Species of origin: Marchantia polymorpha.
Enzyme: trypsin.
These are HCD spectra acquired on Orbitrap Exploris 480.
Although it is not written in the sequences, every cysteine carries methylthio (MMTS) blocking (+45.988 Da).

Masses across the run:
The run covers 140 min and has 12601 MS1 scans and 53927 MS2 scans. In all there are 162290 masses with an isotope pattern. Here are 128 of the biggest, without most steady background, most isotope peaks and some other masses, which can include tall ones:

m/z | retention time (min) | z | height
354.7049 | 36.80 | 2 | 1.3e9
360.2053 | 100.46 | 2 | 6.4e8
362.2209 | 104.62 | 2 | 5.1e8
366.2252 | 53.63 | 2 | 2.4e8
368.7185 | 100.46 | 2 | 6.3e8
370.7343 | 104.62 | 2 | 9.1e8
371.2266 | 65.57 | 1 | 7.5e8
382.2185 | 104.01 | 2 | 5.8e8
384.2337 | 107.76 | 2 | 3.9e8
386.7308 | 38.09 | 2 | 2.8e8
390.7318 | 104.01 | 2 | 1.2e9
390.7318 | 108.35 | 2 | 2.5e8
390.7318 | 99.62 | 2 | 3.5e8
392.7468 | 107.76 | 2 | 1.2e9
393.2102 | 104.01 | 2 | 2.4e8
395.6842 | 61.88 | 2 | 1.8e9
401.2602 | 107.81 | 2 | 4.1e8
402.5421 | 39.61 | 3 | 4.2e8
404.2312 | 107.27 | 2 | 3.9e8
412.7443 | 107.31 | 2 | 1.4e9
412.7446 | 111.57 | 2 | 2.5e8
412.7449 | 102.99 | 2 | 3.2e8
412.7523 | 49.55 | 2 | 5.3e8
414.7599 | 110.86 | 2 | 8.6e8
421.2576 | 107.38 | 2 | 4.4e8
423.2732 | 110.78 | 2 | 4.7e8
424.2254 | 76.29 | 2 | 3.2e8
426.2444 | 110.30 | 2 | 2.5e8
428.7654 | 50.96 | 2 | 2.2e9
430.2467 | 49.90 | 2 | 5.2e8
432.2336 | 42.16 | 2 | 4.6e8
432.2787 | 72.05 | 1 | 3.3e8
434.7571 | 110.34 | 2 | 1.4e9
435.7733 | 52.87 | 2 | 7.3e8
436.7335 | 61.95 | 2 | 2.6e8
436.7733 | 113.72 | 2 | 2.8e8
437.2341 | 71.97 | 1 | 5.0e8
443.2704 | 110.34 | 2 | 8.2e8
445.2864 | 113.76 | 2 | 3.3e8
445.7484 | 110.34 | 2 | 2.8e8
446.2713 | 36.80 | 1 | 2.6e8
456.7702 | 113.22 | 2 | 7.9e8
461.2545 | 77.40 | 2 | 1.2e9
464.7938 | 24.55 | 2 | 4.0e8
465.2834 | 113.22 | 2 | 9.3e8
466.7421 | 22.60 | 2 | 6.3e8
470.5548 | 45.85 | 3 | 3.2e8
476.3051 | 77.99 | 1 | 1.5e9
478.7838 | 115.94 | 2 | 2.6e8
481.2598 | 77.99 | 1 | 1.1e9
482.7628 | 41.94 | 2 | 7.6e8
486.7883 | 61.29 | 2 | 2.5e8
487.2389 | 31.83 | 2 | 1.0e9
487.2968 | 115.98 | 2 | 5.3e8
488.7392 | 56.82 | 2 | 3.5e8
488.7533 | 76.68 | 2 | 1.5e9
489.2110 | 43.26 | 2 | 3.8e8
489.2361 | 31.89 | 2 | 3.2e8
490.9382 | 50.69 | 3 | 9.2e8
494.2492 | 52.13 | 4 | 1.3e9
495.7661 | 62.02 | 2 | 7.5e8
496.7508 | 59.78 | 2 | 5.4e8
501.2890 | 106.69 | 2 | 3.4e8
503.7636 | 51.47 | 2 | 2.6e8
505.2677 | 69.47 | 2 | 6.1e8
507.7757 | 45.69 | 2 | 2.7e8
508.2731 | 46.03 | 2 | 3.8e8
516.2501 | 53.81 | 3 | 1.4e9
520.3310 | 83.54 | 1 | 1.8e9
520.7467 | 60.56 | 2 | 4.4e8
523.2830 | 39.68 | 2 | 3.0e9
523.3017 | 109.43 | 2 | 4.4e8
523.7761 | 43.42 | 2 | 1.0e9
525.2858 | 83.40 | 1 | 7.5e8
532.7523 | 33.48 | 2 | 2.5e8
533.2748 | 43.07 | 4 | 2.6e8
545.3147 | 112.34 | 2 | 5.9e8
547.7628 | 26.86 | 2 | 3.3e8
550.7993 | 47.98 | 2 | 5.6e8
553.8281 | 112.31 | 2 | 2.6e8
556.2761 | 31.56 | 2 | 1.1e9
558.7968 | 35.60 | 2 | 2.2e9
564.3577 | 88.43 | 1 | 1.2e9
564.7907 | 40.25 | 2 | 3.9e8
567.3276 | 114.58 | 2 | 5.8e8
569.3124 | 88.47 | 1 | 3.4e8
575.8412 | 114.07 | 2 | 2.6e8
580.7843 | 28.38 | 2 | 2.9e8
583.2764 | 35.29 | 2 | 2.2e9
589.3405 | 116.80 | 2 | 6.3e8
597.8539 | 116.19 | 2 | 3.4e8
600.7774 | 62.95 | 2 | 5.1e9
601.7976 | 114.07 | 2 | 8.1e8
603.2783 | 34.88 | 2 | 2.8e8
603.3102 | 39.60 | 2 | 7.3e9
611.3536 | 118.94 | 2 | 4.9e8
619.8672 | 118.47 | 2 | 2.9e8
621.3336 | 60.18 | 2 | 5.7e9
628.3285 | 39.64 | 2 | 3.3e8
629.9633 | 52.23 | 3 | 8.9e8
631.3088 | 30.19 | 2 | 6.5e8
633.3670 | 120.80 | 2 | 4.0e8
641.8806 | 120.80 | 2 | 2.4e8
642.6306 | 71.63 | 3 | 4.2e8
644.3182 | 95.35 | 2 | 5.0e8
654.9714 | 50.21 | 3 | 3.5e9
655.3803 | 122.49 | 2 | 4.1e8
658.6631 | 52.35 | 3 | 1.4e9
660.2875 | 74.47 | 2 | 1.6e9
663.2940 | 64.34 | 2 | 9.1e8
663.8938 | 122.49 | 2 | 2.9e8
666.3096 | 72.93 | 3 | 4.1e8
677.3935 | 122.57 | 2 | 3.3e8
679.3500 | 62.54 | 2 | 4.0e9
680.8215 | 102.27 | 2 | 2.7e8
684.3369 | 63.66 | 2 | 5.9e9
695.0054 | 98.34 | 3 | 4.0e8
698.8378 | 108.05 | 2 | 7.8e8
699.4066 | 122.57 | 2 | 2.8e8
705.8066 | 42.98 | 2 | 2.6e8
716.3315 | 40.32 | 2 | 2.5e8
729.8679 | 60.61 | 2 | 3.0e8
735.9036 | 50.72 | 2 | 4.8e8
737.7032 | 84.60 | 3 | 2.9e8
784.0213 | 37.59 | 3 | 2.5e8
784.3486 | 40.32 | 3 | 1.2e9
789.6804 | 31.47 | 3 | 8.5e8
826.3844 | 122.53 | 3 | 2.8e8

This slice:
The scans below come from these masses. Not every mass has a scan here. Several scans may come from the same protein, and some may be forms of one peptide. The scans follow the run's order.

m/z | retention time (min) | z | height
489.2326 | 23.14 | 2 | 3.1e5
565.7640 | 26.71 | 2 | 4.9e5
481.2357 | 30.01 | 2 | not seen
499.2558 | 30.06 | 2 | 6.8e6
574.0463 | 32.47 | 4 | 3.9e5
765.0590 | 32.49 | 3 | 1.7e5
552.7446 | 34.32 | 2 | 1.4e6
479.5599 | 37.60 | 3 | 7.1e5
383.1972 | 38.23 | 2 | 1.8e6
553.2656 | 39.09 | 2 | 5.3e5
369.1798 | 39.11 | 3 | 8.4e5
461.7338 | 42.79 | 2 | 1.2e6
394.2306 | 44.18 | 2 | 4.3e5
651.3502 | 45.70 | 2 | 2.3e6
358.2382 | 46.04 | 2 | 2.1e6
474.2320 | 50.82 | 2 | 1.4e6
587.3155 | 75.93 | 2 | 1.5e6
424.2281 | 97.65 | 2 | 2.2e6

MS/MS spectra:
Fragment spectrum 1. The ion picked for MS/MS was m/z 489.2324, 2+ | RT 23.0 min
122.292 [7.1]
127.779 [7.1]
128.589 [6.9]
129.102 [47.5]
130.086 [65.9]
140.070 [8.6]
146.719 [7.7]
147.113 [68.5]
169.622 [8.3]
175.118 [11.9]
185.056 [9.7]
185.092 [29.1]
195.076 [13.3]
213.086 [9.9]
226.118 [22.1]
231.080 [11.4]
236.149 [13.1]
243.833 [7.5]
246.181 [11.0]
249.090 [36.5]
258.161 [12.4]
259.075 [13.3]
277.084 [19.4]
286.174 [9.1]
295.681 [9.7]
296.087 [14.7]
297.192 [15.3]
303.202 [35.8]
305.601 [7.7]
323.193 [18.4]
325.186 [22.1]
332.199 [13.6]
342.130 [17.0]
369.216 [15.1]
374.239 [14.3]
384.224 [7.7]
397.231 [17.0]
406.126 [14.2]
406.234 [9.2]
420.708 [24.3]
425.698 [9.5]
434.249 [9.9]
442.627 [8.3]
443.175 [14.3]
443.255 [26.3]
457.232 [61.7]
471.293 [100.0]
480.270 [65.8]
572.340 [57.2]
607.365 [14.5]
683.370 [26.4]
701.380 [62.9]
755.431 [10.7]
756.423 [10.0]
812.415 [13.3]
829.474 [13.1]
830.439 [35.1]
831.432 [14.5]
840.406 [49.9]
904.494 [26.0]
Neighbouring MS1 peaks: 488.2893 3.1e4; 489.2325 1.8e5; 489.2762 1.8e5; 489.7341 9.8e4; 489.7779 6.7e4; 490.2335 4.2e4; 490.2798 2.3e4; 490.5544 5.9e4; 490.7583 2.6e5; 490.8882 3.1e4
Rank 1: M[+15.9949]EETPAGVK
Confidence: 99%
Not ruled out: none close
From: DRBM domain-containing protein (AXG93_3756s1210, A0A176VI63)
Fragment annotation:
122.292 [7.1] ?
127.779 [7.1] ?
128.589 [6.9] ?
129.102 [47.5] y1-H2O
130.086 [65.9] y1-NH3
140.070 [8.6] ?
146.719 [7.7] ?
147.113 [68.5] y1
169.622 [8.3] ?
175.118 [11.9] ?
185.056 [9.7] ?
185.092 [29.1] ?
195.076 [13.3] ?
213.086 [9.9] b2-CH4SO
226.118 [22.1] internal-PAG
231.080 [11.4] ?
236.149 [13.1] y5^2+
243.833 [7.5] ?
246.181 [11.0] y2
249.090 [36.5] a2
258.161 [12.4] ?
259.075 [13.3] b2-H2O
277.084 [19.4] b2
286.174 [9.1] y3-NH3
295.681 [9.7] ?
296.087 [14.7] ?
297.192 [15.3] ?
303.202 [35.8] y3
305.601 [7.7] ?
323.193 [18.4] ?
325.186 [22.1] internal-PAGV
332.199 [13.6] ?
342.130 [17.0] b3-CH4SO
369.216 [15.1] ?
374.239 [14.3] y4
384.224 [7.7] ?
397.231 [17.0] ?
406.126 [14.2] b3
406.234 [9.2] ?
420.708 [24.3] ?
425.698 [9.5] ?
434.249 [9.9] ?
442.627 [8.3] ?
443.175 [14.3] b4-CH4SO
443.255 [26.3] ?
457.232 [61.7] precursor-CH4SO^2+
471.293 [100.0] y5
480.270 [65.8] ?
572.340 [57.2] y6
607.365 [14.5] ?
683.370 [26.4] y7-H2O
701.380 [62.9] y7
755.431 [10.7] ?
756.423 [10.0] ?
812.415 [13.3] y8-H2O
829.474 [13.1] ?
830.439 [35.1] ?
831.432 [14.5] ?
840.406 [49.9] ?
904.494 [26.0] ?

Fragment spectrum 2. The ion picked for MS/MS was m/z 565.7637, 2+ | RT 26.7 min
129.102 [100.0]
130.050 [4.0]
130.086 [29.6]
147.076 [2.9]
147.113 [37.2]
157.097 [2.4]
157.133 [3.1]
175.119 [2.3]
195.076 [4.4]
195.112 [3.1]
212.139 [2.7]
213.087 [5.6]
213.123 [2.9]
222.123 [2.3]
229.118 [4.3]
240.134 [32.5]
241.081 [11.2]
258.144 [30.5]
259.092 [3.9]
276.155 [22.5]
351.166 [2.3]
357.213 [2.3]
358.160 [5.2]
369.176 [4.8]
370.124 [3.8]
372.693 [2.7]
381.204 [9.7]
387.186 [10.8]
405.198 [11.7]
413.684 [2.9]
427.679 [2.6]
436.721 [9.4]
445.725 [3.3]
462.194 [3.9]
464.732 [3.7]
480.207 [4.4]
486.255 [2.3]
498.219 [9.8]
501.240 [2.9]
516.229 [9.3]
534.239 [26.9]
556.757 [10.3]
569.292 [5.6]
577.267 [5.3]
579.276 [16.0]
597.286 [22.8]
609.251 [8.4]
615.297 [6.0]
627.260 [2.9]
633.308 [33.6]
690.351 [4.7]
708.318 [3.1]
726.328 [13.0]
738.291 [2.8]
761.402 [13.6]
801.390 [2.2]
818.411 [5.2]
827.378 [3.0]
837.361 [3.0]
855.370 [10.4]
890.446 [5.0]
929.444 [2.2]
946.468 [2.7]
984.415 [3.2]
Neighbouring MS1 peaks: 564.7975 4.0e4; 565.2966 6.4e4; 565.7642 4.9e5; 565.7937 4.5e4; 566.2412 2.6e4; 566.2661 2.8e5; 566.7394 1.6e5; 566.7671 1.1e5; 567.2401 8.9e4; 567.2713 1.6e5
Rank 1: [-17.0265]-QEEKVEEEK
Confidence: 99%
Not ruled out: none close
From: RCC1-like domain-containing protein (Mp_7g00330, A0AAF6BUP5)
Fragment annotation:
129.102 [100.0] y1-H2O
130.050 [4.0] ?
130.086 [29.6] y1-NH3
147.076 [2.9] ?
147.113 [37.2] y1
157.097 [2.4] ?
157.133 [3.1] ?
175.119 [2.3] ?
195.076 [4.4] ?
195.112 [3.1] ?
212.139 [2.7] ?
213.087 [5.6] a2
213.123 [2.9] ?
222.123 [2.3] ?
229.118 [4.3] internal-VE
240.134 [32.5] ?
241.081 [11.2] b2
258.144 [30.5] y2-H2O
259.092 [3.9] internal-EE
276.155 [22.5] y2
351.166 [2.3] ?
357.213 [2.3] internal-EKV
358.160 [5.2] internal-VEE
369.176 [4.8] ?
370.124 [3.8] b3
372.693 [2.7] y6-NH3^2+
381.204 [9.7] y6^2+
387.186 [10.8] y3-H2O
405.198 [11.7] y3
413.684 [2.9] ?
427.679 [2.6] ?
436.721 [9.4] y7-H2O^2+
445.725 [3.3] y7^2+
462.194 [3.9] ?
464.732 [3.7] ?
480.207 [4.4] b4-H2O
486.255 [2.3] internal-EEKV
498.219 [9.8] b4
501.240 [2.9] y8-H2O^2+
516.229 [9.3] y4-H2O
534.239 [26.9] y4
556.757 [10.3] precursor-H2O^2+
569.292 [5.6] a5
577.267 [5.3] ?
579.276 [16.0] b5-H2O
597.286 [22.8] b5
609.251 [8.4] ?
615.297 [6.0] y5-H2O
627.260 [2.9] ?
633.308 [33.6] y5
690.351 [4.7] ?
708.318 [3.1] b6-H2O
726.328 [13.0] b6
738.291 [2.8] ?
761.402 [13.6] y6
801.390 [2.2] ?
818.411 [5.2] ?
827.378 [3.0] a7
837.361 [3.0] b7-H2O
855.370 [10.4] b7
890.446 [5.0] y7
929.444 [2.2] ?
946.468 [2.7] ?
984.415 [3.2] b8

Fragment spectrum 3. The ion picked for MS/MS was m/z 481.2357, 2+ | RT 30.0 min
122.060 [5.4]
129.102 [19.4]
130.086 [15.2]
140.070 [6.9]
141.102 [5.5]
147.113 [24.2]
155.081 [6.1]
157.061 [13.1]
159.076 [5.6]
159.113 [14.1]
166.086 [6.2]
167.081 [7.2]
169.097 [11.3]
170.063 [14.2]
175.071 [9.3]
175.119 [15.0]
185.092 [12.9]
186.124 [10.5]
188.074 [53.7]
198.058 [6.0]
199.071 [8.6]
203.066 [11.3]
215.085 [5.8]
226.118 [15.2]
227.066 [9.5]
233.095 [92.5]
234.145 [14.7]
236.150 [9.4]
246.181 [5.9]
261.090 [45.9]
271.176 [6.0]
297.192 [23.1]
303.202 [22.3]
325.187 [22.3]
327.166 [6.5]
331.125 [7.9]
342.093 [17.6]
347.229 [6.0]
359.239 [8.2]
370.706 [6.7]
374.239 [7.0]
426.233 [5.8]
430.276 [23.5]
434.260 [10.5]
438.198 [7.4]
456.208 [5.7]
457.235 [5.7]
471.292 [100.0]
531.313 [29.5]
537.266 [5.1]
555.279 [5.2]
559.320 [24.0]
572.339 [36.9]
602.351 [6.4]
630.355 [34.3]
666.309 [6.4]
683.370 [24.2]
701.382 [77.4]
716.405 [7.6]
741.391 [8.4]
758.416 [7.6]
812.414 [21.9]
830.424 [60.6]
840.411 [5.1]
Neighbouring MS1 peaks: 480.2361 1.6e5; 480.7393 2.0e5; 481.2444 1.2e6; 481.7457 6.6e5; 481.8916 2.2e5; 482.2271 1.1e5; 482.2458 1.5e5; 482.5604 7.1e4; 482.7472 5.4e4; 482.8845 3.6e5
Relative to scan 1, the neutral mass is about 15.99 Da lighter. The peaks in common include scan 1's y1, y2, y3, y4, y5, y5^2+, y6 and y7. Moved by the same mass: that scan's b2 to 261.090.
Rank 1: MEETPAGVK
Confidence: 99%
Not ruled out: none close
From: DRBM domain-containing protein (AXG93_3756s1210, A0A176VI63)
Fragment annotation:
122.060 [5.4] ?
129.102 [19.4] y1-H2O
130.086 [15.2] y1-NH3
140.070 [6.9] ?
141.102 [5.5] internal-PA-CO
147.113 [24.2] y1
155.081 [6.1] ?
157.061 [13.1] ?
159.076 [5.6] ?
159.113 [14.1] ?
166.086 [6.2] ?
167.081 [7.2] ?
169.097 [11.3] internal-PA
170.063 [14.2] ?
175.071 [9.3] ?
175.119 [15.0] ?
185.092 [12.9] ?
186.124 [10.5] ?
188.074 [53.7] ?
198.058 [6.0] ?
199.071 [8.6] ?
203.066 [11.3] ?
215.085 [5.8] ?
226.118 [15.2] internal-PAG
227.066 [9.5] ?
233.095 [92.5] a2
234.145 [14.7] ?
236.150 [9.4] y5^2+
246.181 [5.9] y2
261.090 [45.9] b2
271.176 [6.0] ?
297.192 [23.1] ?
303.202 [22.3] y3
325.187 [22.3] internal-PAGV
327.166 [6.5] internal-TPAG
331.125 [7.9] ?
342.093 [17.6] ?
347.229 [6.0] ?
359.239 [8.2] ?
370.706 [6.7] ?
374.239 [7.0] y4
426.233 [5.8] ?
430.276 [23.5] ?
434.260 [10.5] ?
438.198 [7.4] ?
456.208 [5.7] ?
457.235 [5.7] ?
471.292 [100.0] y5
531.313 [29.5] ?
537.266 [5.1] ?
555.279 [5.2] ?
559.320 [24.0] ?
572.339 [36.9] y6
602.351 [6.4] ?
630.355 [34.3] ?
666.309 [6.4] ?
683.370 [24.2] y7-H2O
701.382 [77.4] y7
716.405 [7.6] ?
741.391 [8.4] ?
758.416 [7.6] ?
812.414 [21.9] y8-H2O
830.424 [60.6] y8
840.411 [5.1] ?

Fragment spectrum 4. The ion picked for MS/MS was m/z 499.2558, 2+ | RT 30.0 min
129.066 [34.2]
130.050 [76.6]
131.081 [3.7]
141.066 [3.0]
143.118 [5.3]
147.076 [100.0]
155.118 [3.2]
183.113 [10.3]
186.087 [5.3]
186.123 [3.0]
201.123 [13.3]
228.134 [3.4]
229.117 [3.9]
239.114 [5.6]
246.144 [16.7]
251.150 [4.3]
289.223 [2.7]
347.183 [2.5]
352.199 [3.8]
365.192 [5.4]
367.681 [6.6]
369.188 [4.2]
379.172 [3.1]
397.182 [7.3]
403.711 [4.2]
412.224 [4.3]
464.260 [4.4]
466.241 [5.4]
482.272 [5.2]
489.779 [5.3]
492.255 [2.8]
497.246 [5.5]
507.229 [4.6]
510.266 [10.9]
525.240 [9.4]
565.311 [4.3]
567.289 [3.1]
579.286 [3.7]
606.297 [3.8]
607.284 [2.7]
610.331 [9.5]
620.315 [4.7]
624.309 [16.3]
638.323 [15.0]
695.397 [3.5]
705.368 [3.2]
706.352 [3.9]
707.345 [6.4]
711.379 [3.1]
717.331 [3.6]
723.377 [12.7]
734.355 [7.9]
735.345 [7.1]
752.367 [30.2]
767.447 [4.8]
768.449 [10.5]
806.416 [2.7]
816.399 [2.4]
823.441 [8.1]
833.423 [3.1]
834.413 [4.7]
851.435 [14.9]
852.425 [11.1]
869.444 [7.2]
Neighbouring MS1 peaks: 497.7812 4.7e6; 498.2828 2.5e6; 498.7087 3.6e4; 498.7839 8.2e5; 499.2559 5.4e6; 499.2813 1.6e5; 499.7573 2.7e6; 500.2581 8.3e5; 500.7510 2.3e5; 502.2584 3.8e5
Rank 1: unidentified

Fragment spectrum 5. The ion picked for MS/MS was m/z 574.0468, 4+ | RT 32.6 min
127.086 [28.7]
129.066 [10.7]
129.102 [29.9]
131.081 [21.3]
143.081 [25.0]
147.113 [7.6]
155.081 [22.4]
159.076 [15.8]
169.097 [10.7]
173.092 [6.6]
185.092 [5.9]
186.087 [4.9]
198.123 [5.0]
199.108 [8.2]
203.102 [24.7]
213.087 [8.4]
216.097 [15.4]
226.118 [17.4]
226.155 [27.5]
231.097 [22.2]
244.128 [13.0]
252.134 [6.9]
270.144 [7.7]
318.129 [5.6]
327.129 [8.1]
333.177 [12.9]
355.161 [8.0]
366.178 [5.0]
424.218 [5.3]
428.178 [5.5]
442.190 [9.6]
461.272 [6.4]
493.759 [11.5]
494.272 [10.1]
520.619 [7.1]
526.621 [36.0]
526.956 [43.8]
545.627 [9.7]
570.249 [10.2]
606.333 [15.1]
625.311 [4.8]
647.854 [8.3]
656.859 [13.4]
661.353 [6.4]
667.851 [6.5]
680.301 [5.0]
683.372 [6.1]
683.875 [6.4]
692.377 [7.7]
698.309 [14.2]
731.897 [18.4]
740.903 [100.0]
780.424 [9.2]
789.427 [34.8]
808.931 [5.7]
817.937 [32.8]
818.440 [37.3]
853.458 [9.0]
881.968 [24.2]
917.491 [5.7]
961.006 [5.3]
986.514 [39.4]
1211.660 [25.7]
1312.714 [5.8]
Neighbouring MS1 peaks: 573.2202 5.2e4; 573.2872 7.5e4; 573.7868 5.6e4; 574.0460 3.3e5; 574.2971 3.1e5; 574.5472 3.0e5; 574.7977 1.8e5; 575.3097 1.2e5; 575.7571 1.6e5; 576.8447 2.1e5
Rank 1: AATESAGAGPPATPKPVEAEKGEK
Confidence: 99%
Not ruled out: none close
From: RCC1-like domain-containing protein (Mp_7g00330, A0AAF6BUP5)
Fragment annotation:
127.086 [28.7] internal-GP-CO
129.066 [10.7] internal-AG
129.102 [29.9] y1-H2O
131.081 [21.3] internal-SA-CO
143.081 [25.0] b2
147.113 [7.6] y1
155.081 [22.4] internal-GP
159.076 [15.8] internal-SA
169.097 [10.7] internal-PA
173.092 [6.6] internal-AT
185.092 [5.9] ?
186.087 [4.9] internal-GAG
198.123 [5.0] ?
199.108 [8.2] internal-TP
203.102 [24.7] internal-TE-CO
213.087 [8.4] internal-TE-H2O
216.097 [15.4] internal-SAG
226.118 [17.4] b3-H2O
226.155 [27.5] internal-PK
231.097 [22.2] internal-TE
244.128 [13.0] b3
252.134 [6.9] internal-GPP
270.144 [7.7] internal-PAT
318.129 [5.6] internal-TES
327.129 [8.1] ?
333.177 [12.9] y3
355.161 [8.0] b4-H2O
366.178 [5.0] ?
424.218 [5.3] ?
428.178 [5.5] ?
442.190 [9.6] b5-H2O
461.272 [6.4] y4
493.759 [11.5] y9^2+
494.272 [10.1] y14^3+
520.619 [7.1] ?
526.621 [36.0] y15^3+
526.956 [43.8] y15^3+ 13C
545.627 [9.7] y16^3+
570.249 [10.2] b7-H2O
606.333 [15.1] y11^2+
625.311 [4.8] ?
647.854 [8.3] y12-H2O^2+
656.859 [13.4] y12^2+
661.353 [6.4] y6
667.851 [6.5] ?
680.301 [5.0] ?
683.372 [6.1] y13-H2O^2+
683.875 [6.4] y13-H2O^2+ 13C
692.377 [7.7] y13^2+
698.309 [14.2] b9-H2O
731.897 [18.4] y14-H2O^2+
740.903 [100.0] y14^2+
780.424 [9.2] y15-H2O^2+
789.427 [34.8] y15^2+
808.931 [5.7] y16-H2O^2+
817.937 [32.8] y16^2+
818.440 [37.3] y16^2+ 13C
853.458 [9.0] y17^2+
881.968 [24.2] y18^2+
917.491 [5.7] y19^2+
961.006 [5.3] y20^2+
986.514 [39.4] y9
1211.660 [25.7] y11
1312.714 [5.8] y12

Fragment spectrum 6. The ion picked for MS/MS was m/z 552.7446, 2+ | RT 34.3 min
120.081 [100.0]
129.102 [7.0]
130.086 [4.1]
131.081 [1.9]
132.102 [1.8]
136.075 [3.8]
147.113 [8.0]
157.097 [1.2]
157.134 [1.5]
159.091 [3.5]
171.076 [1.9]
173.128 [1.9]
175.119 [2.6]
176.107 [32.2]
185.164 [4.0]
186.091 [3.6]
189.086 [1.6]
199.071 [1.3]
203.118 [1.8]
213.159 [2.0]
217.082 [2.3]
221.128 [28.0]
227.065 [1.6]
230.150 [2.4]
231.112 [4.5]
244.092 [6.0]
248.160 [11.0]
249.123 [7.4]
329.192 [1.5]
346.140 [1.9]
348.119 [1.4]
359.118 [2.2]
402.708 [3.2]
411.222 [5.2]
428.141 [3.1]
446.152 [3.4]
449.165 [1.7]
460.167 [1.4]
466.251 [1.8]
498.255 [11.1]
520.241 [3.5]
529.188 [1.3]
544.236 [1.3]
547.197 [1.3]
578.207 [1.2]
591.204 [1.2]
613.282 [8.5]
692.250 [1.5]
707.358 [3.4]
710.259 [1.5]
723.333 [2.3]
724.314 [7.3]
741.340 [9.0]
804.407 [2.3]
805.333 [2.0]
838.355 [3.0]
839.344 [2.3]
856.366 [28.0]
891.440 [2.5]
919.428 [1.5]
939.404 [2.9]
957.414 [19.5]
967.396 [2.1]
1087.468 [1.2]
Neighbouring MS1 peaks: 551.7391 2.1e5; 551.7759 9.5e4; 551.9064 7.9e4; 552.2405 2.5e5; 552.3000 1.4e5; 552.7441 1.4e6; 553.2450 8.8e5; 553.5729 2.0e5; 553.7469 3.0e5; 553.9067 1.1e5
Rank 1: FTDQDSYTK
Confidence: 99%
Not ruled out: none close
From: Myb-like domain-containing protein (AXG93_3102s1010, A0A176WA73)
Fragment annotation:
120.081 [100.0] imm. F
129.102 [7.0] y1-H2O
130.086 [4.1] y1-NH3
131.081 [1.9] ?
132.102 [1.8] ?
136.075 [3.8] imm. Y
147.113 [8.0] y1
157.097 [1.2] ?
157.134 [1.5] ?
159.091 [3.5] ?
171.076 [1.9] ?
173.128 [1.9] ?
175.119 [2.6] ?
176.107 [32.2] ?
185.164 [4.0] ?
186.091 [3.6] ?
189.086 [1.6] internal-TD-CO
199.071 [1.3] internal-TD-H2O
203.118 [1.8] ?
213.159 [2.0] ?
217.082 [2.3] internal-TD
221.128 [28.0] a2
227.065 [1.6] ?
230.150 [2.4] y2-H2O
231.112 [4.5] b2-H2O
244.092 [6.0] internal-DQ
248.160 [11.0] y2
249.123 [7.4] b2
329.192 [1.5] ?
346.140 [1.9] b3-H2O
348.119 [1.4] ?
359.118 [2.2] internal-DQD
402.708 [3.2] ?
411.222 [5.2] y3
428.141 [3.1] ?
446.152 [3.4] internal-DQDS
449.165 [1.7] ?
460.167 [1.4] internal-TDQD
466.251 [1.8] ?
498.255 [11.1] y4
520.241 [3.5] ?
529.188 [1.3] ?
544.236 [1.3] precursor-NH3^2+
547.197 [1.3] ?
578.207 [1.2] ?
591.204 [1.2] ?
613.282 [8.5] y5
692.250 [1.5] ?
707.358 [3.4] ?
710.259 [1.5] ?
723.333 [2.3] y6-H2O
724.314 [7.3] y6-NH3
741.340 [9.0] y6
804.407 [2.3] ?
805.333 [2.0] ?
838.355 [3.0] y7-H2O
839.344 [2.3] y7-NH3
856.366 [28.0] y7
891.440 [2.5] ?
919.428 [1.5] ?
939.404 [2.9] y8-H2O
957.414 [19.5] y8
967.396 [2.1] ?
1087.468 [1.2] ?

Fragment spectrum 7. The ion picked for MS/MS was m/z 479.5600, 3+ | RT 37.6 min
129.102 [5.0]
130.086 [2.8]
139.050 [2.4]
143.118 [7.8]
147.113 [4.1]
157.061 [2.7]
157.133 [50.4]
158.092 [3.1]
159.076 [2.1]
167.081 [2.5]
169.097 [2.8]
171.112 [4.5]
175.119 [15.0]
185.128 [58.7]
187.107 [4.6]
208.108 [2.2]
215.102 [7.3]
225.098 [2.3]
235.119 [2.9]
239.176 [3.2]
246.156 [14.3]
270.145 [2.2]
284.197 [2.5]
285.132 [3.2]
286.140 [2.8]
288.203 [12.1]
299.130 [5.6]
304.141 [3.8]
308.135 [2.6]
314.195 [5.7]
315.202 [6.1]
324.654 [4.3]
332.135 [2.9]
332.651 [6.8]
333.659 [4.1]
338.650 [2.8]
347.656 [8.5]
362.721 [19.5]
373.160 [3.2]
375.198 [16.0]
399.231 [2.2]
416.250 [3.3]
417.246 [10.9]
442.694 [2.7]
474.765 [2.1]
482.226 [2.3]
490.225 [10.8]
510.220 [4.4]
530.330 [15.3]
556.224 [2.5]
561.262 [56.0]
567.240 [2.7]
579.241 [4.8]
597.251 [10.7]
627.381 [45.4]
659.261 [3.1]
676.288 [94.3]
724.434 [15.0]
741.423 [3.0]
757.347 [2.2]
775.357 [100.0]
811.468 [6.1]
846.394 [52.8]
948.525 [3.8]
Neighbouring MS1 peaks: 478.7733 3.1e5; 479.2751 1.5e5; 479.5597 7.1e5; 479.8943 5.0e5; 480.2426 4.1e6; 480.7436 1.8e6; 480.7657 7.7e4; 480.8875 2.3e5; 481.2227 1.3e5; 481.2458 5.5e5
Rank 1: unassigned
Some peaks fit a peptide that may have been co-isolated: LAVDADEAR [z=2] - y1 175.119, b2 185.128, y2 246.156, b3 284.197, y3 375.198, y4 490.225, y5 561.262, y6 676.288, y7 775.357, y8 846.394

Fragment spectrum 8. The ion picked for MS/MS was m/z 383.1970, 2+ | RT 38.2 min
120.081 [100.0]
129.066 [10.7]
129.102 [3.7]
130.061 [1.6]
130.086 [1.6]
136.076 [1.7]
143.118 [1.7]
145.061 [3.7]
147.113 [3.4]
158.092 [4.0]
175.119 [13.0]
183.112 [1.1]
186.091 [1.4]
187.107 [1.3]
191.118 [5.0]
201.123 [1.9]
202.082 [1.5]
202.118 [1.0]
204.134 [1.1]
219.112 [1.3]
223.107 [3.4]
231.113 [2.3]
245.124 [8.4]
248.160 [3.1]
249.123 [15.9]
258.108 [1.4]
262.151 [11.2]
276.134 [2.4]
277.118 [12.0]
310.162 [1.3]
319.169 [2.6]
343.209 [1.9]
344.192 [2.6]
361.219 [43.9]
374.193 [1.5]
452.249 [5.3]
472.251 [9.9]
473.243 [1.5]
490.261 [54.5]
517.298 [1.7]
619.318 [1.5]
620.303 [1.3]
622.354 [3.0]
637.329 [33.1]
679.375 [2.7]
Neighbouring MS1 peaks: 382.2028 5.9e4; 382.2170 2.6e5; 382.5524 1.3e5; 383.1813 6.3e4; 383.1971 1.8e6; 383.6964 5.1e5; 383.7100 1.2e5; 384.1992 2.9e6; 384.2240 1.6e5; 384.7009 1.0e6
Rank 1: GAFEVSR
Confidence: 99%
Not ruled out: none close
From: Myb-like domain-containing protein (AXG93_3102s1010, A0A176WA73)
Fragment annotation:
120.081 [100.0] imm. F
129.066 [10.7] b2
129.102 [3.7] ?
130.061 [1.6] ?
130.086 [1.6] ?
136.076 [1.7] ?
143.118 [1.7] ?
145.061 [3.7] ?
147.113 [3.4] ?
158.092 [4.0] y1-NH3
175.119 [13.0] y1
183.112 [1.1] ?
186.091 [1.4] ?
187.107 [1.3] internal-VS
191.118 [5.0] internal-AF-CO
201.123 [1.9] ?
202.082 [1.5] ?
202.118 [1.0] ?
204.134 [1.1] ?
219.112 [1.3] internal-AF
223.107 [3.4] ?
231.113 [2.3] ?
245.124 [8.4] y2-NH3
248.160 [3.1] ?
249.123 [15.9] internal-FE-CO
258.108 [1.4] ?
262.151 [11.2] y2
276.134 [2.4] b3
277.118 [12.0] internal-FE
310.162 [1.3] y5-H2O^2+
319.169 [2.6] y5^2+
343.209 [1.9] y3-H2O
344.192 [2.6] y3-NH3
361.219 [43.9] y3
374.193 [1.5] precursor-H2O^2+
452.249 [5.3] ?
472.251 [9.9] y4-H2O
473.243 [1.5] ?
490.261 [54.5] y4
517.298 [1.7] ?
619.318 [1.5] y5-H2O
620.303 [1.3] y5-NH3
622.354 [3.0] ?
637.329 [33.1] y5
679.375 [2.7] ?

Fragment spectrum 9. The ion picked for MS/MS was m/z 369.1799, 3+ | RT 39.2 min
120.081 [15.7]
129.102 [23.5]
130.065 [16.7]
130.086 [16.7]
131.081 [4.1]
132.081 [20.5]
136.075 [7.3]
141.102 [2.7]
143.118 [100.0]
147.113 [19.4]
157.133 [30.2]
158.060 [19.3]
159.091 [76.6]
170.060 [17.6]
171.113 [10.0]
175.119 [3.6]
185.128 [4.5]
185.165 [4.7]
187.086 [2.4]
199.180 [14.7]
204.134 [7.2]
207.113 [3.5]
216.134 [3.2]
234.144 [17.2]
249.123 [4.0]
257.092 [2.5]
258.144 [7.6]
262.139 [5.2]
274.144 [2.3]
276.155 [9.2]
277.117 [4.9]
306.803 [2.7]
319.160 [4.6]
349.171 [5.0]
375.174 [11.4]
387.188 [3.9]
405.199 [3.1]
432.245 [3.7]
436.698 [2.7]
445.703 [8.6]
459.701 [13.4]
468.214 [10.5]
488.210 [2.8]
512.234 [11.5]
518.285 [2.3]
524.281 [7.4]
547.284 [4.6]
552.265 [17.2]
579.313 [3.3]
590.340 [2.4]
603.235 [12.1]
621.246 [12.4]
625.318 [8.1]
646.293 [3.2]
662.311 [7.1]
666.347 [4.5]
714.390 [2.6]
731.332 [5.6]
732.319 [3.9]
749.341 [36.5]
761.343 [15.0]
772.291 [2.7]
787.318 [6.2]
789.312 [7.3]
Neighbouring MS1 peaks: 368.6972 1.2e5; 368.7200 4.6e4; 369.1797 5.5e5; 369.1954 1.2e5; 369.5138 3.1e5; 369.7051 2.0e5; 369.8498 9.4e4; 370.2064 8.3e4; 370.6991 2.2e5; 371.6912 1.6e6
Rank 1: GLWSDREDK
Confidence: 95%
Not ruled out: none close
From: Myb-like domain-containing protein (AXG93_3102s1010, A0A176WA73)
Fragment annotation:
120.081 [15.7] ?
129.102 [23.5] y1-H2O
130.065 [16.7] ?
130.086 [16.7] y1-NH3
131.081 [4.1] ?
132.081 [20.5] ?
136.075 [7.3] ?
141.102 [2.7] ?
143.118 [100.0] a2
147.113 [19.4] y1
157.133 [30.2] ?
158.060 [19.3] ?
159.091 [76.6] imm. W
170.060 [17.6] ?
171.113 [10.0] b2
175.119 [3.6] ?
185.128 [4.5] ?
185.165 [4.7] ?
187.086 [2.4] y3-H2O^2+
199.180 [14.7] ?
204.134 [7.2] ?
207.113 [3.5] ?
216.134 [3.2] ?
234.144 [17.2] ?
249.123 [4.0] ?
257.092 [2.5] ?
258.144 [7.6] ?
262.139 [5.2] y2
274.144 [2.3] y4^2+
276.155 [9.2] ?
277.117 [4.9] ?
306.803 [2.7] ?
319.160 [4.6] ?
349.171 [5.0] b6-H2O^2+
375.174 [11.4] y6^2+
387.188 [3.9] ?
405.199 [3.1] ?
432.245 [3.7] ?
436.698 [2.7] ?
445.703 [8.6] ?
459.701 [13.4] y7-NH3^2+
468.214 [10.5] y7^2+
488.210 [2.8] internal-SDRE
512.234 [11.5] ?
518.285 [2.3] ?
524.281 [7.4] ?
547.284 [4.6] y4
552.265 [17.2] ?
579.313 [3.3] ?
590.340 [2.4] ?
603.235 [12.1] ?
621.246 [12.4] ?
625.318 [8.1] ?
646.293 [3.2] ?
662.311 [7.1] y5
666.347 [4.5] ?
714.390 [2.6] ?
731.332 [5.6] y6-H2O
732.319 [3.9] y6-NH3
749.341 [36.5] y6
761.343 [15.0] ?
772.291 [2.7] ?
787.318 [6.2] ?
789.312 [7.3] ?

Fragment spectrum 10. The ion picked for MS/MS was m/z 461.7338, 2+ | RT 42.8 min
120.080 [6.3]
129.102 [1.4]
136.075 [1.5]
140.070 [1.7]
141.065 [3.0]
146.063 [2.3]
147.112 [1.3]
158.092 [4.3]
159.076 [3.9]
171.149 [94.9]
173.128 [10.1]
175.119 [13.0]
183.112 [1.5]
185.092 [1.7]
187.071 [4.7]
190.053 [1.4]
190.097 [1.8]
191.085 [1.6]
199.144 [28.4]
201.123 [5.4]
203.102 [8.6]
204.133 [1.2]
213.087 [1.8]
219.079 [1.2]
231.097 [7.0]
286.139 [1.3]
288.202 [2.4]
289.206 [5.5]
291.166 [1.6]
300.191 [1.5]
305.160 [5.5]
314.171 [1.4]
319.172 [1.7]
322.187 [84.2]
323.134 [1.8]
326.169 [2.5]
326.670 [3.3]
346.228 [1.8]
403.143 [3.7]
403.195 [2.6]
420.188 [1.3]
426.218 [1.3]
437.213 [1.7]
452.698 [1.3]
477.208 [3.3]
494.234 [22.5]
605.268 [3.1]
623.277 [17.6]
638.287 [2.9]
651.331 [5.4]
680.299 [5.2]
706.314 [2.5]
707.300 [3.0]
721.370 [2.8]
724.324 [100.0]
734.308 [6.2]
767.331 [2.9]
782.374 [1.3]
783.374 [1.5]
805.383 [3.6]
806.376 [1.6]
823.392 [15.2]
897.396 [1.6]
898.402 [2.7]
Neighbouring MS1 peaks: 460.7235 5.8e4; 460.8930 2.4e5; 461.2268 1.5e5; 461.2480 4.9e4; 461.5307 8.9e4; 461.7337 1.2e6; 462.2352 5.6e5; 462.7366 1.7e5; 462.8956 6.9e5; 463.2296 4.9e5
Rank 1: VVTEGDFR
Confidence: 99%
Not ruled out: none close
From: Cytochrome P450 (AXG93_1630s1400, A0A176VT05)
Fragment annotation:
120.080 [6.3] imm. F
129.102 [1.4] ?
136.075 [1.5] ?
140.070 [1.7] ?
141.065 [3.0] ?
146.063 [2.3] ?
147.112 [1.3] ?
158.092 [4.3] y1-NH3
159.076 [3.9] internal-EG-CO
171.149 [94.9] a2
173.128 [10.1] internal-VT-CO
175.119 [13.0] y1
183.112 [1.5] internal-VT-H2O
185.092 [1.7] ?
187.071 [4.7] internal-EG
190.053 [1.4] ?
190.097 [1.8] ?
191.085 [1.6] ?
199.144 [28.4] b2
201.123 [5.4] internal-VT
203.102 [8.6] internal-TE-CO
204.133 [1.2] ?
213.087 [1.8] internal-TE-H2O
219.079 [1.2] ?
231.097 [7.0] internal-TE
286.139 [1.3] ?
288.202 [2.4] ?
289.206 [5.5] ?
291.166 [1.6] ?
300.191 [1.5] b3
305.160 [5.5] y2-NH3
314.171 [1.4] ?
319.172 [1.7] ?
322.187 [84.2] y2
323.134 [1.8] ?
326.169 [2.5] ?
326.670 [3.3] ?
346.228 [1.8] ?
403.143 [3.7] internal-TEGD
403.195 [2.6] y7-H2O^2+
420.188 [1.3] y3-NH3
426.218 [1.3] ?
437.213 [1.7] y3
452.698 [1.3] ?
477.208 [3.3] y4-NH3
494.234 [22.5] y4
605.268 [3.1] y5-H2O
623.277 [17.6] y5
638.287 [2.9] ?
651.331 [5.4] ?
680.299 [5.2] ?
706.314 [2.5] y6-H2O
707.300 [3.0] y6-NH3
721.370 [2.8] ?
724.324 [100.0] y6
734.308 [6.2] ?
767.331 [2.9] ?
782.374 [1.3] ?
783.374 [1.5] ?
805.383 [3.6] y7-H2O
806.376 [1.6] ?
823.392 [15.2] y7
897.396 [1.6] ?
898.402 [2.7] ?

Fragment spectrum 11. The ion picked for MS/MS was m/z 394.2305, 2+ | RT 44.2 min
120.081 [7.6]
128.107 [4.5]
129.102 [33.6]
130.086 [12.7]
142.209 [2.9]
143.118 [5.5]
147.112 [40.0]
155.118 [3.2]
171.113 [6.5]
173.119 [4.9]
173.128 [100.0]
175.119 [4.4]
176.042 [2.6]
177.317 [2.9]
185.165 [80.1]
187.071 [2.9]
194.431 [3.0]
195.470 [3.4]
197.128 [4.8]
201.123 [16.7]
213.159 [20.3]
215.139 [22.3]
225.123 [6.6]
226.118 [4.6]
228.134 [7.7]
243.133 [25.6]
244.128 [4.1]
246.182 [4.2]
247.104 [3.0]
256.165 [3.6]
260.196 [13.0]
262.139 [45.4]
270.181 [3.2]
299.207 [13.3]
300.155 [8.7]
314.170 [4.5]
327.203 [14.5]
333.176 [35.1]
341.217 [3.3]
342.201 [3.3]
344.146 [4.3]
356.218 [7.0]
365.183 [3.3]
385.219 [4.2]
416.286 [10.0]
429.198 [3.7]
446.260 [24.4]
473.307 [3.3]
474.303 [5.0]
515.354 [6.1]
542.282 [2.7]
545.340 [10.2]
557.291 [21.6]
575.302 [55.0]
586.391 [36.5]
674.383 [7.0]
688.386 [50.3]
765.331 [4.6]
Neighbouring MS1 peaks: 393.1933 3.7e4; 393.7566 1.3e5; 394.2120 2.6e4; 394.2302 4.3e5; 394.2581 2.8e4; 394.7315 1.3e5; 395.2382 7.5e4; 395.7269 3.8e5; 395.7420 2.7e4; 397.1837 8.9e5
Rank 1: VLELADK
Confidence: 99%
Not ruled out: none close
From: Calponin-homology (CH) domain-containing protein (AXG93_1154s1670, A0A176WTV7)
Fragment annotation:
120.081 [7.6] ?
128.107 [4.5] ?
129.102 [33.6] y1-H2O
130.086 [12.7] y1-NH3
142.209 [2.9] ?
143.118 [5.5] ?
147.112 [40.0] y1
155.118 [3.2] ?
171.113 [6.5] ?
173.119 [4.9] ?
173.128 [100.0] ?
175.119 [4.4] ?
176.042 [2.6] ?
177.317 [2.9] ?
185.165 [80.1] a2
187.071 [2.9] internal-AD
194.431 [3.0] ?
195.470 [3.4] ?
197.128 [4.8] ?
201.123 [16.7] ?
213.159 [20.3] b2
215.139 [22.3] ?
225.123 [6.6] ?
226.118 [4.6] ?
228.134 [7.7] ?
243.133 [25.6] ?
244.128 [4.1] y2-H2O
246.182 [4.2] ?
247.104 [3.0] ?
256.165 [3.6] ?
260.196 [13.0] ?
262.139 [45.4] y2
270.181 [3.2] ?
299.207 [13.3] ?
300.155 [8.7] internal-LAD
314.170 [4.5] ?
327.203 [14.5] ?
333.176 [35.1] y3
341.217 [3.3] ?
342.201 [3.3] b3
344.146 [4.3] ?
356.218 [7.0] internal-LEL
365.183 [3.3] ?
385.219 [4.2] ?
416.286 [10.0] ?
429.198 [3.7] internal-ELAD
446.260 [24.4] y4
473.307 [3.3] ?
474.303 [5.0] ?
515.354 [6.1] ?
542.282 [2.7] ?
545.340 [10.2] ?
557.291 [21.6] y5-H2O
575.302 [55.0] y5
586.391 [36.5] ?
674.383 [7.0] ?
688.386 [50.3] y6
765.331 [4.6] ?
Likely also present: LEAVLSR [z=2] - y1 175.119, b2 243.133, b3 314.170, y4 474.303, y5 545.340, y6 674.383

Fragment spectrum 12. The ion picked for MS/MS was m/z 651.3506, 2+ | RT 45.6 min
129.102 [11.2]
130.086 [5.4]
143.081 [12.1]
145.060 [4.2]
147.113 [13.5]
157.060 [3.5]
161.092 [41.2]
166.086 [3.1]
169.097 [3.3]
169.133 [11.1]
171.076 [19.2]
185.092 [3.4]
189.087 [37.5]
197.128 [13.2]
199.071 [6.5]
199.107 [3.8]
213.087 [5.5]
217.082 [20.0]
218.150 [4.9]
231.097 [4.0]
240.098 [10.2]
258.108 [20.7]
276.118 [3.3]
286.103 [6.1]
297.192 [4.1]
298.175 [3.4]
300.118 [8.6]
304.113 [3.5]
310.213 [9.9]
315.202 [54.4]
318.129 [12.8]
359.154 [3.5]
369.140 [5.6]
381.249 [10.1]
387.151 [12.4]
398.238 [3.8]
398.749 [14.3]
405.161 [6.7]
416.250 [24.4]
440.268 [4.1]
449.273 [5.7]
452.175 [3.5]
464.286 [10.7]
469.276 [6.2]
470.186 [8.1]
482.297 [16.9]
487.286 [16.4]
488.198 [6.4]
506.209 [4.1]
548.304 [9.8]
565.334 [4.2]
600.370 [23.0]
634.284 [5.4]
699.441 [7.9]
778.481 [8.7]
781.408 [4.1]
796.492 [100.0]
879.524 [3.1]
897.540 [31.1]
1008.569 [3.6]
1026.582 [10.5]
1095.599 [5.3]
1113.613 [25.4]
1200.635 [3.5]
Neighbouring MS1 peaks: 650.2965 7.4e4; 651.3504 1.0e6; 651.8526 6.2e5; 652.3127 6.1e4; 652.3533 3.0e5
Rank 1: TSSETPVLATPAK
Confidence: 99%
Not ruled out: none close
From: DRBM domain-containing protein (AXG93_3756s1210, A0A176VI63)
Fragment annotation:
129.102 [11.2] y1-H2O
130.086 [5.4] y1-NH3
143.081 [12.1] ?
145.060 [4.2] ?
147.113 [13.5] y1
157.060 [3.5] ?
161.092 [41.2] a2
166.086 [3.1] ?
169.097 [3.3] internal-PA
169.133 [11.1] internal-PV-CO
171.076 [19.2] b2-H2O
185.092 [3.4] ?
189.087 [37.5] b2
197.128 [13.2] internal-PV
199.071 [6.5] internal-SE-H2O
199.107 [3.8] internal-TP
213.087 [5.5] internal-ET-H2O
217.082 [20.0] internal-SE
218.150 [4.9] y2
231.097 [4.0] internal-ET
240.098 [10.2] ?
258.108 [20.7] b3-H2O
276.118 [3.3] b3
286.103 [6.1] internal-SSE-H2O
297.192 [4.1] y3-H2O
298.175 [3.4] y3-NH3
300.118 [8.6] internal-SET-H2O
304.113 [3.5] internal-SSE
310.213 [9.9] internal-PVL
315.202 [54.4] y3
318.129 [12.8] internal-SET
359.154 [3.5] ?
369.140 [5.6] ?
381.249 [10.1] internal-PVLA
387.151 [12.4] b4-H2O
398.238 [3.8] y4-H2O
398.749 [14.3] y8^2+
405.161 [6.7] b4
416.250 [24.4] y4
440.268 [4.1] y9-H2O^2+
449.273 [5.7] y9^2+
452.175 [3.5] ?
464.286 [10.7] ?
469.276 [6.2] y5-H2O
470.186 [8.1] ?
482.297 [16.9] internal-PVLAT
487.286 [16.4] y5
488.198 [6.4] b5-H2O
506.209 [4.1] b5
548.304 [9.8] y11-H2O^2+
565.334 [4.2] ?
600.370 [23.0] y6
634.284 [5.4] ?
699.441 [7.9] y7
778.481 [8.7] y8-H2O
781.408 [4.1] ?
796.492 [100.0] y8
879.524 [3.1] y9-H2O
897.540 [31.1] y9
1008.569 [3.6] y10-H2O
1026.582 [10.5] y10
1095.599 [5.3] y11-H2O
1113.613 [25.4] y11
1200.635 [3.5] y12

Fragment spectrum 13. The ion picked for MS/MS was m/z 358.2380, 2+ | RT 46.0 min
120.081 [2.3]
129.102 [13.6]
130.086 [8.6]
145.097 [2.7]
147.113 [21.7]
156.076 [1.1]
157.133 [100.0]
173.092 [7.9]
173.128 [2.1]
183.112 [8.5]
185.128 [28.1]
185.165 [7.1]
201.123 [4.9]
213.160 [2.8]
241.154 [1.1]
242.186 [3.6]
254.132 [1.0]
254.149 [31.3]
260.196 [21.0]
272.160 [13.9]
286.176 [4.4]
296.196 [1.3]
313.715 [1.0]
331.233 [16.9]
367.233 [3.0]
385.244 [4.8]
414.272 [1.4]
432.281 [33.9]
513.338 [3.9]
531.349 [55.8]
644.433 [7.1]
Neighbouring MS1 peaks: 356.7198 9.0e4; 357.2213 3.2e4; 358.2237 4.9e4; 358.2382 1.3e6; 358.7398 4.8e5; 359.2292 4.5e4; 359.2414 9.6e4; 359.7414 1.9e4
Rank 1: ALVTALK
Confidence: 99%
Not ruled out: none close
From: Myb-like domain-containing protein (AXG93_3102s1010, A0A176WA73)
Fragment annotation:
120.081 [2.3] ?
129.102 [13.6] y1-H2O
130.086 [8.6] y1-NH3
145.097 [2.7] internal-TA-CO
147.113 [21.7] y1
156.076 [1.1] ?
157.133 [100.0] a2
173.092 [7.9] internal-TA
173.128 [2.1] internal-VT-CO
183.112 [8.5] internal-VT-H2O
185.128 [28.1] b2
185.165 [7.1] internal-LV-CO
201.123 [4.9] internal-VT
213.160 [2.8] internal-LV
241.154 [1.1] ?
242.186 [3.6] y2-H2O
254.132 [1.0] ?
254.149 [31.3] internal-VTA-H2O
260.196 [21.0] y2
272.160 [13.9] internal-VTA
286.176 [4.4] internal-TAL
296.196 [1.3] ?
313.715 [1.0] y6-H2O^2+
331.233 [16.9] y3
367.233 [3.0] b4-H2O
385.244 [4.8] b4
414.272 [1.4] y4-H2O
432.281 [33.9] y4
513.338 [3.9] y5-H2O
531.349 [55.8] y5
644.433 [7.1] y6

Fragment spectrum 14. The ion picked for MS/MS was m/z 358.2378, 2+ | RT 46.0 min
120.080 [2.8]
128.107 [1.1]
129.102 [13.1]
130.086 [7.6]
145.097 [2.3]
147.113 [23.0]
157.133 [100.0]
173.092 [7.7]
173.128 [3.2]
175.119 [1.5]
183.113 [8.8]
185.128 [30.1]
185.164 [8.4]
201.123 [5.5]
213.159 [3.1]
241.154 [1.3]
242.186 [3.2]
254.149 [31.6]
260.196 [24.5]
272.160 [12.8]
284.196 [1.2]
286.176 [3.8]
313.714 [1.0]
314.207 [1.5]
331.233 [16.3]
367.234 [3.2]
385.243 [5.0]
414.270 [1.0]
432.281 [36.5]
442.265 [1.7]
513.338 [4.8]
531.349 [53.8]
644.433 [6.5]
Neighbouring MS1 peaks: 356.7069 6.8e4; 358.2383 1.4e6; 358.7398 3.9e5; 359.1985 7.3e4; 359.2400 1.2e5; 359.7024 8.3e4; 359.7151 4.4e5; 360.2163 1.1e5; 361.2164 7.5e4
Same precursor as scan 13 and at about the same time. The peaks in common include scan 13's b2, b4, y1, y2, y3, y4, y5 and y6.
Rank 1: ALVTALK
Confidence: 99%
Not ruled out: none close
From: Myb-like domain-containing protein (AXG93_3102s1010, A0A176WA73)
Fragment annotation:
120.080 [2.8] ?
128.107 [1.1] ?
129.102 [13.1] y1-H2O
130.086 [7.6] y1-NH3
145.097 [2.3] internal-TA-CO
147.113 [23.0] y1
157.133 [100.0] a2
173.092 [7.7] internal-TA
173.128 [3.2] internal-VT-CO
175.119 [1.5] ?
183.113 [8.8] internal-VT-H2O
185.128 [30.1] b2
185.164 [8.4] internal-LV-CO
201.123 [5.5] internal-VT
213.159 [3.1] internal-LV
241.154 [1.3] ?
242.186 [3.2] y2-H2O
254.149 [31.6] internal-VTA-H2O
260.196 [24.5] y2
272.160 [12.8] internal-VTA
284.196 [1.2] b3
286.176 [3.8] internal-TAL
313.714 [1.0] y6-H2O^2+
314.207 [1.5] y3-NH3
331.233 [16.3] y3
367.234 [3.2] b4-H2O
385.243 [5.0] b4
414.270 [1.0] y4-H2O
432.281 [36.5] y4
442.265 [1.7] ?
513.338 [4.8] y5-H2O
531.349 [53.8] y5
644.433 [6.5] y6

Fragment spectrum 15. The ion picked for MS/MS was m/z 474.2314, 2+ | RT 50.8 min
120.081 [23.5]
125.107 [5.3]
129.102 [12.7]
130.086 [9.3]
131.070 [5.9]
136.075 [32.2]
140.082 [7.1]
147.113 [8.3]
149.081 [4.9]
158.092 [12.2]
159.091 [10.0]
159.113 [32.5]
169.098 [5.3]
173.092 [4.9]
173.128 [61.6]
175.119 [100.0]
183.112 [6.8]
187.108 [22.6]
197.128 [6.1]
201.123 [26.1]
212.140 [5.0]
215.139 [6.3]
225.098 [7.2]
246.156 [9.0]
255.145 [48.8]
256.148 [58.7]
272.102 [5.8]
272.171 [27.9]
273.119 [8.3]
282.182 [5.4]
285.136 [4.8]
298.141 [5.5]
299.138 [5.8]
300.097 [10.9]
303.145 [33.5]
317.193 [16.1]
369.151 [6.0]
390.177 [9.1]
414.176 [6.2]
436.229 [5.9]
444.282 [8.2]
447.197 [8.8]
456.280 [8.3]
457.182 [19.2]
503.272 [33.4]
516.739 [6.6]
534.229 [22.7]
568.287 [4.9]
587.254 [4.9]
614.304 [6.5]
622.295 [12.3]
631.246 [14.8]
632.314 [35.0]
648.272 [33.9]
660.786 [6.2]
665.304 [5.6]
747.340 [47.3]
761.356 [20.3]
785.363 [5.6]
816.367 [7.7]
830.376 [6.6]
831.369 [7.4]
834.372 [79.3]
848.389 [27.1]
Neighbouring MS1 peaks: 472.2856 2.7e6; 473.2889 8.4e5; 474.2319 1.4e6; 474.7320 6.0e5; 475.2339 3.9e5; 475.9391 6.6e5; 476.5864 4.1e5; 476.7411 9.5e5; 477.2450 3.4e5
Rank 1: LSDEWAAR
Confidence: 99%
Not ruled out: none close
From: Uncharacterized protein (AXG93_492s1120, A0A176W5Y7)
Fragment annotation:
120.081 [23.5] ?
125.107 [5.3] ?
129.102 [12.7] ?
130.086 [9.3] ?
131.070 [5.9] ?
136.075 [32.2] ?
140.082 [7.1] ?
147.113 [8.3] ?
149.081 [4.9] ?
158.092 [12.2] y1-NH3
159.091 [10.0] imm. W
159.113 [32.5] ?
169.098 [5.3] ?
173.092 [4.9] ?
173.128 [61.6] a2
175.119 [100.0] y1
183.112 [6.8] b2-H2O
187.108 [22.6] ?
197.128 [6.1] ?
201.123 [26.1] b2
212.140 [5.0] ?
215.139 [6.3] ?
225.098 [7.2] ?
246.156 [9.0] y2
255.145 [48.8] ?
256.148 [58.7] ?
272.102 [5.8] ?
272.171 [27.9] ?
273.119 [8.3] ?
282.182 [5.4] ?
285.136 [4.8] ?
298.141 [5.5] b3-H2O
299.138 [5.8] ?
300.097 [10.9] ?
303.145 [33.5] ?
317.193 [16.1] y3
369.151 [6.0] ?
390.177 [9.1] ?
414.176 [6.2] ?
436.229 [5.9] ?
444.282 [8.2] ?
447.197 [8.8] ?
456.280 [8.3] ?
457.182 [19.2] ?
503.272 [33.4] y4
516.739 [6.6] ?
534.229 [22.7] ?
568.287 [4.9] ?
587.254 [4.9] ?
614.304 [6.5] y5-H2O
622.295 [12.3] ?
631.246 [14.8] ?
632.314 [35.0] y5
648.272 [33.9] ?
660.786 [6.2] ?
665.304 [5.6] ?
747.340 [47.3] y6
761.356 [20.3] ?
785.363 [5.6] ?
816.367 [7.7] y7-H2O
830.376 [6.6] ?
831.369 [7.4] ?
834.372 [79.3] y7
848.389 [27.1] ?

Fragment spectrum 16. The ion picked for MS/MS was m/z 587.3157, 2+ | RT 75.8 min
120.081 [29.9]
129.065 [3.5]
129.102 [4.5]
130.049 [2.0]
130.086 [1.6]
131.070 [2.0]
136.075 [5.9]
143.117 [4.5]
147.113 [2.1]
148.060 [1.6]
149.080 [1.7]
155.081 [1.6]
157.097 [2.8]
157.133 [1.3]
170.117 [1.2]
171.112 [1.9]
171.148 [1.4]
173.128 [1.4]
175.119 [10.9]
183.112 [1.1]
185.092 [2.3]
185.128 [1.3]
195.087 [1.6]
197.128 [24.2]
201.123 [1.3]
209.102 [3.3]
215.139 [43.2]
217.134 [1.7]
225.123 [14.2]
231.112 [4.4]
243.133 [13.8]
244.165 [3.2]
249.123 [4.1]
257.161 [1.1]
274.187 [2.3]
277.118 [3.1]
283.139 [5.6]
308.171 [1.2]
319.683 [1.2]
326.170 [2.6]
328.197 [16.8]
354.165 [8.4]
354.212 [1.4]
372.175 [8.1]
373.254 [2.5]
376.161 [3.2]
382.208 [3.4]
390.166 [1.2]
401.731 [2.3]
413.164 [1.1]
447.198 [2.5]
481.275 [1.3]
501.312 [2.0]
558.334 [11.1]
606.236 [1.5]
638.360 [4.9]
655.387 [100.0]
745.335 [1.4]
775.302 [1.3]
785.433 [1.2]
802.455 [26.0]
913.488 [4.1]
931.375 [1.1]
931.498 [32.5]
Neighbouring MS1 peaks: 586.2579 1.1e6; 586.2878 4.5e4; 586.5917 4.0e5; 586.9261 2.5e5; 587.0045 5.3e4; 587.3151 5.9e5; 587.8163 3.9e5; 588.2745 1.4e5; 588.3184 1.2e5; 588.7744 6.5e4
Rank 1: EIEFPGQVVR
Confidence: 99%
Not ruled out: none close
From: 23 kDa subunit of oxygen evolving system of photosystem II (AXG93_3817s1310, A0A176W0G6)
Fragment annotation:
120.081 [29.9] imm. F
129.065 [3.5] ?
129.102 [4.5] ?
130.049 [2.0] ?
130.086 [1.6] ?
131.070 [2.0] ?
136.075 [5.9] ?
143.117 [4.5] ?
147.113 [2.1] ?
148.060 [1.6] ?
149.080 [1.7] ?
155.081 [1.6] internal-PG
157.097 [2.8] ?
157.133 [1.3] ?
170.117 [1.2] ?
171.112 [1.9] ?
171.148 [1.4] ?
173.128 [1.4] ?
175.119 [10.9] y1
183.112 [1.1] ?
185.092 [2.3] ?
185.128 [1.3] ?
195.087 [1.6] ?
197.128 [24.2] ?
201.123 [1.3] ?
209.102 [3.3] ?
215.139 [43.2] a2
217.134 [1.7] ?
225.123 [14.2] b2-H2O
231.112 [4.4] ?
243.133 [13.8] b2
244.165 [3.2] ?
249.123 [4.1] internal-EF-CO
257.161 [1.1] y2-NH3
274.187 [2.3] y2
277.118 [3.1] internal-EF
283.139 [5.6] internal-PGQ
308.171 [1.2] ?
319.683 [1.2] y6-NH3^2+
326.170 [2.6] ?
328.197 [16.8] y6^2+
354.165 [8.4] b3-H2O
354.212 [1.4] ?
372.175 [8.1] b3
373.254 [2.5] y3
376.161 [3.2] ?
382.208 [3.4] internal-PGQV
390.166 [1.2] ?
401.731 [2.3] y7^2+
413.164 [1.1] ?
447.198 [2.5] ?
481.275 [1.3] internal-PGQVV
501.312 [2.0] y4
558.334 [11.1] y5
606.236 [1.5] ?
638.360 [4.9] y6-NH3
655.387 [100.0] y6
745.335 [1.4] ?
775.302 [1.3] ?
785.433 [1.2] y7-NH3
802.455 [26.0] y7
913.488 [4.1] y8-H2O
931.375 [1.1] ?
931.498 [32.5] y8

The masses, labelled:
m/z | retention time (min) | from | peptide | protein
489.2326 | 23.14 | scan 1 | M[+15.9949]EETPAGVK | DRBM domain-containing protein (A0A176VI63)
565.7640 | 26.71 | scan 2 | [-17.0265]-QEEKVEEEK | RCC1-like domain-containing protein (A0AAF6BUP5)
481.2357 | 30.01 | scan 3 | MEETPAGVK | DRBM domain-containing protein (A0A176VI63)
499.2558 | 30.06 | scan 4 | unlabelled | -
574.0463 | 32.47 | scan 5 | AATESAGAGPPATPKPVEAEKGEK | RCC1-like domain-containing protein (A0AAF6BUP5)
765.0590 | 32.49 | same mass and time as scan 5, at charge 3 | AATESAGAGPPATPKPVEAEKGEK | RCC1-like domain-containing protein (A0AAF6BUP5)
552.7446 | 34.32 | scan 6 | FTDQDSYTK | Myb-like domain-containing protein (A0A176WA73)
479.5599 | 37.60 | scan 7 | unlabelled | -
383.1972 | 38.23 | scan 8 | GAFEVSR | Myb-like domain-containing protein (A0A176WA73)
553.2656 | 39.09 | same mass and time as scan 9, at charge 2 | GLWSDREDK | Myb-like domain-containing protein (A0A176WA73)
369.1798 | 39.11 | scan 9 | GLWSDREDK | Myb-like domain-containing protein (A0A176WA73)
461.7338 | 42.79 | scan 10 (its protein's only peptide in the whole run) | VVTEGDFR | Cytochrome P450 (A0A176VT05) (rests on one peptide)
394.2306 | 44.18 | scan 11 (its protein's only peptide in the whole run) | VLELADK | Calponin-homology (CH) domain-containing protein (A0A176WTV7) (rests on one peptide)
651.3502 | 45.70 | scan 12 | TSSETPVLATPAK | DRBM domain-containing protein (A0A176VI63)
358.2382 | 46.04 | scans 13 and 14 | ALVTALK | Myb-like domain-containing protein (A0A176WA73)
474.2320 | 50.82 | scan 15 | LSDEWAAR | Uncharacterized protein (A0A176W5Y7)
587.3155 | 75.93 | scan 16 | EIEFPGQVVR | 23 kDa subunit of oxygen evolving system of photosystem II (A0A176W0G6)
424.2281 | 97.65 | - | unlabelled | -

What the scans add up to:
- Scans 1, 3 and 12: 2 peptides of DRBM domain-containing protein (AXG93_3756s1210, A0A176VI63). These scans cover residues 256-277 of its 353 residues.
- Scans 2 and 5: 2 peptides of RCC1-like domain-containing protein (Mp_7g00330, A0AAF6BUP5). These scans cover residues 2-34 of its 630 residues.
- Scans 6, 8, 9, 13 and 14: 4 peptides of Myb-like domain-containing protein (AXG93_3102s1010, A0A176WA73). These scans cover residues 179-185, 281-289 and 338-353 of its 399 residues.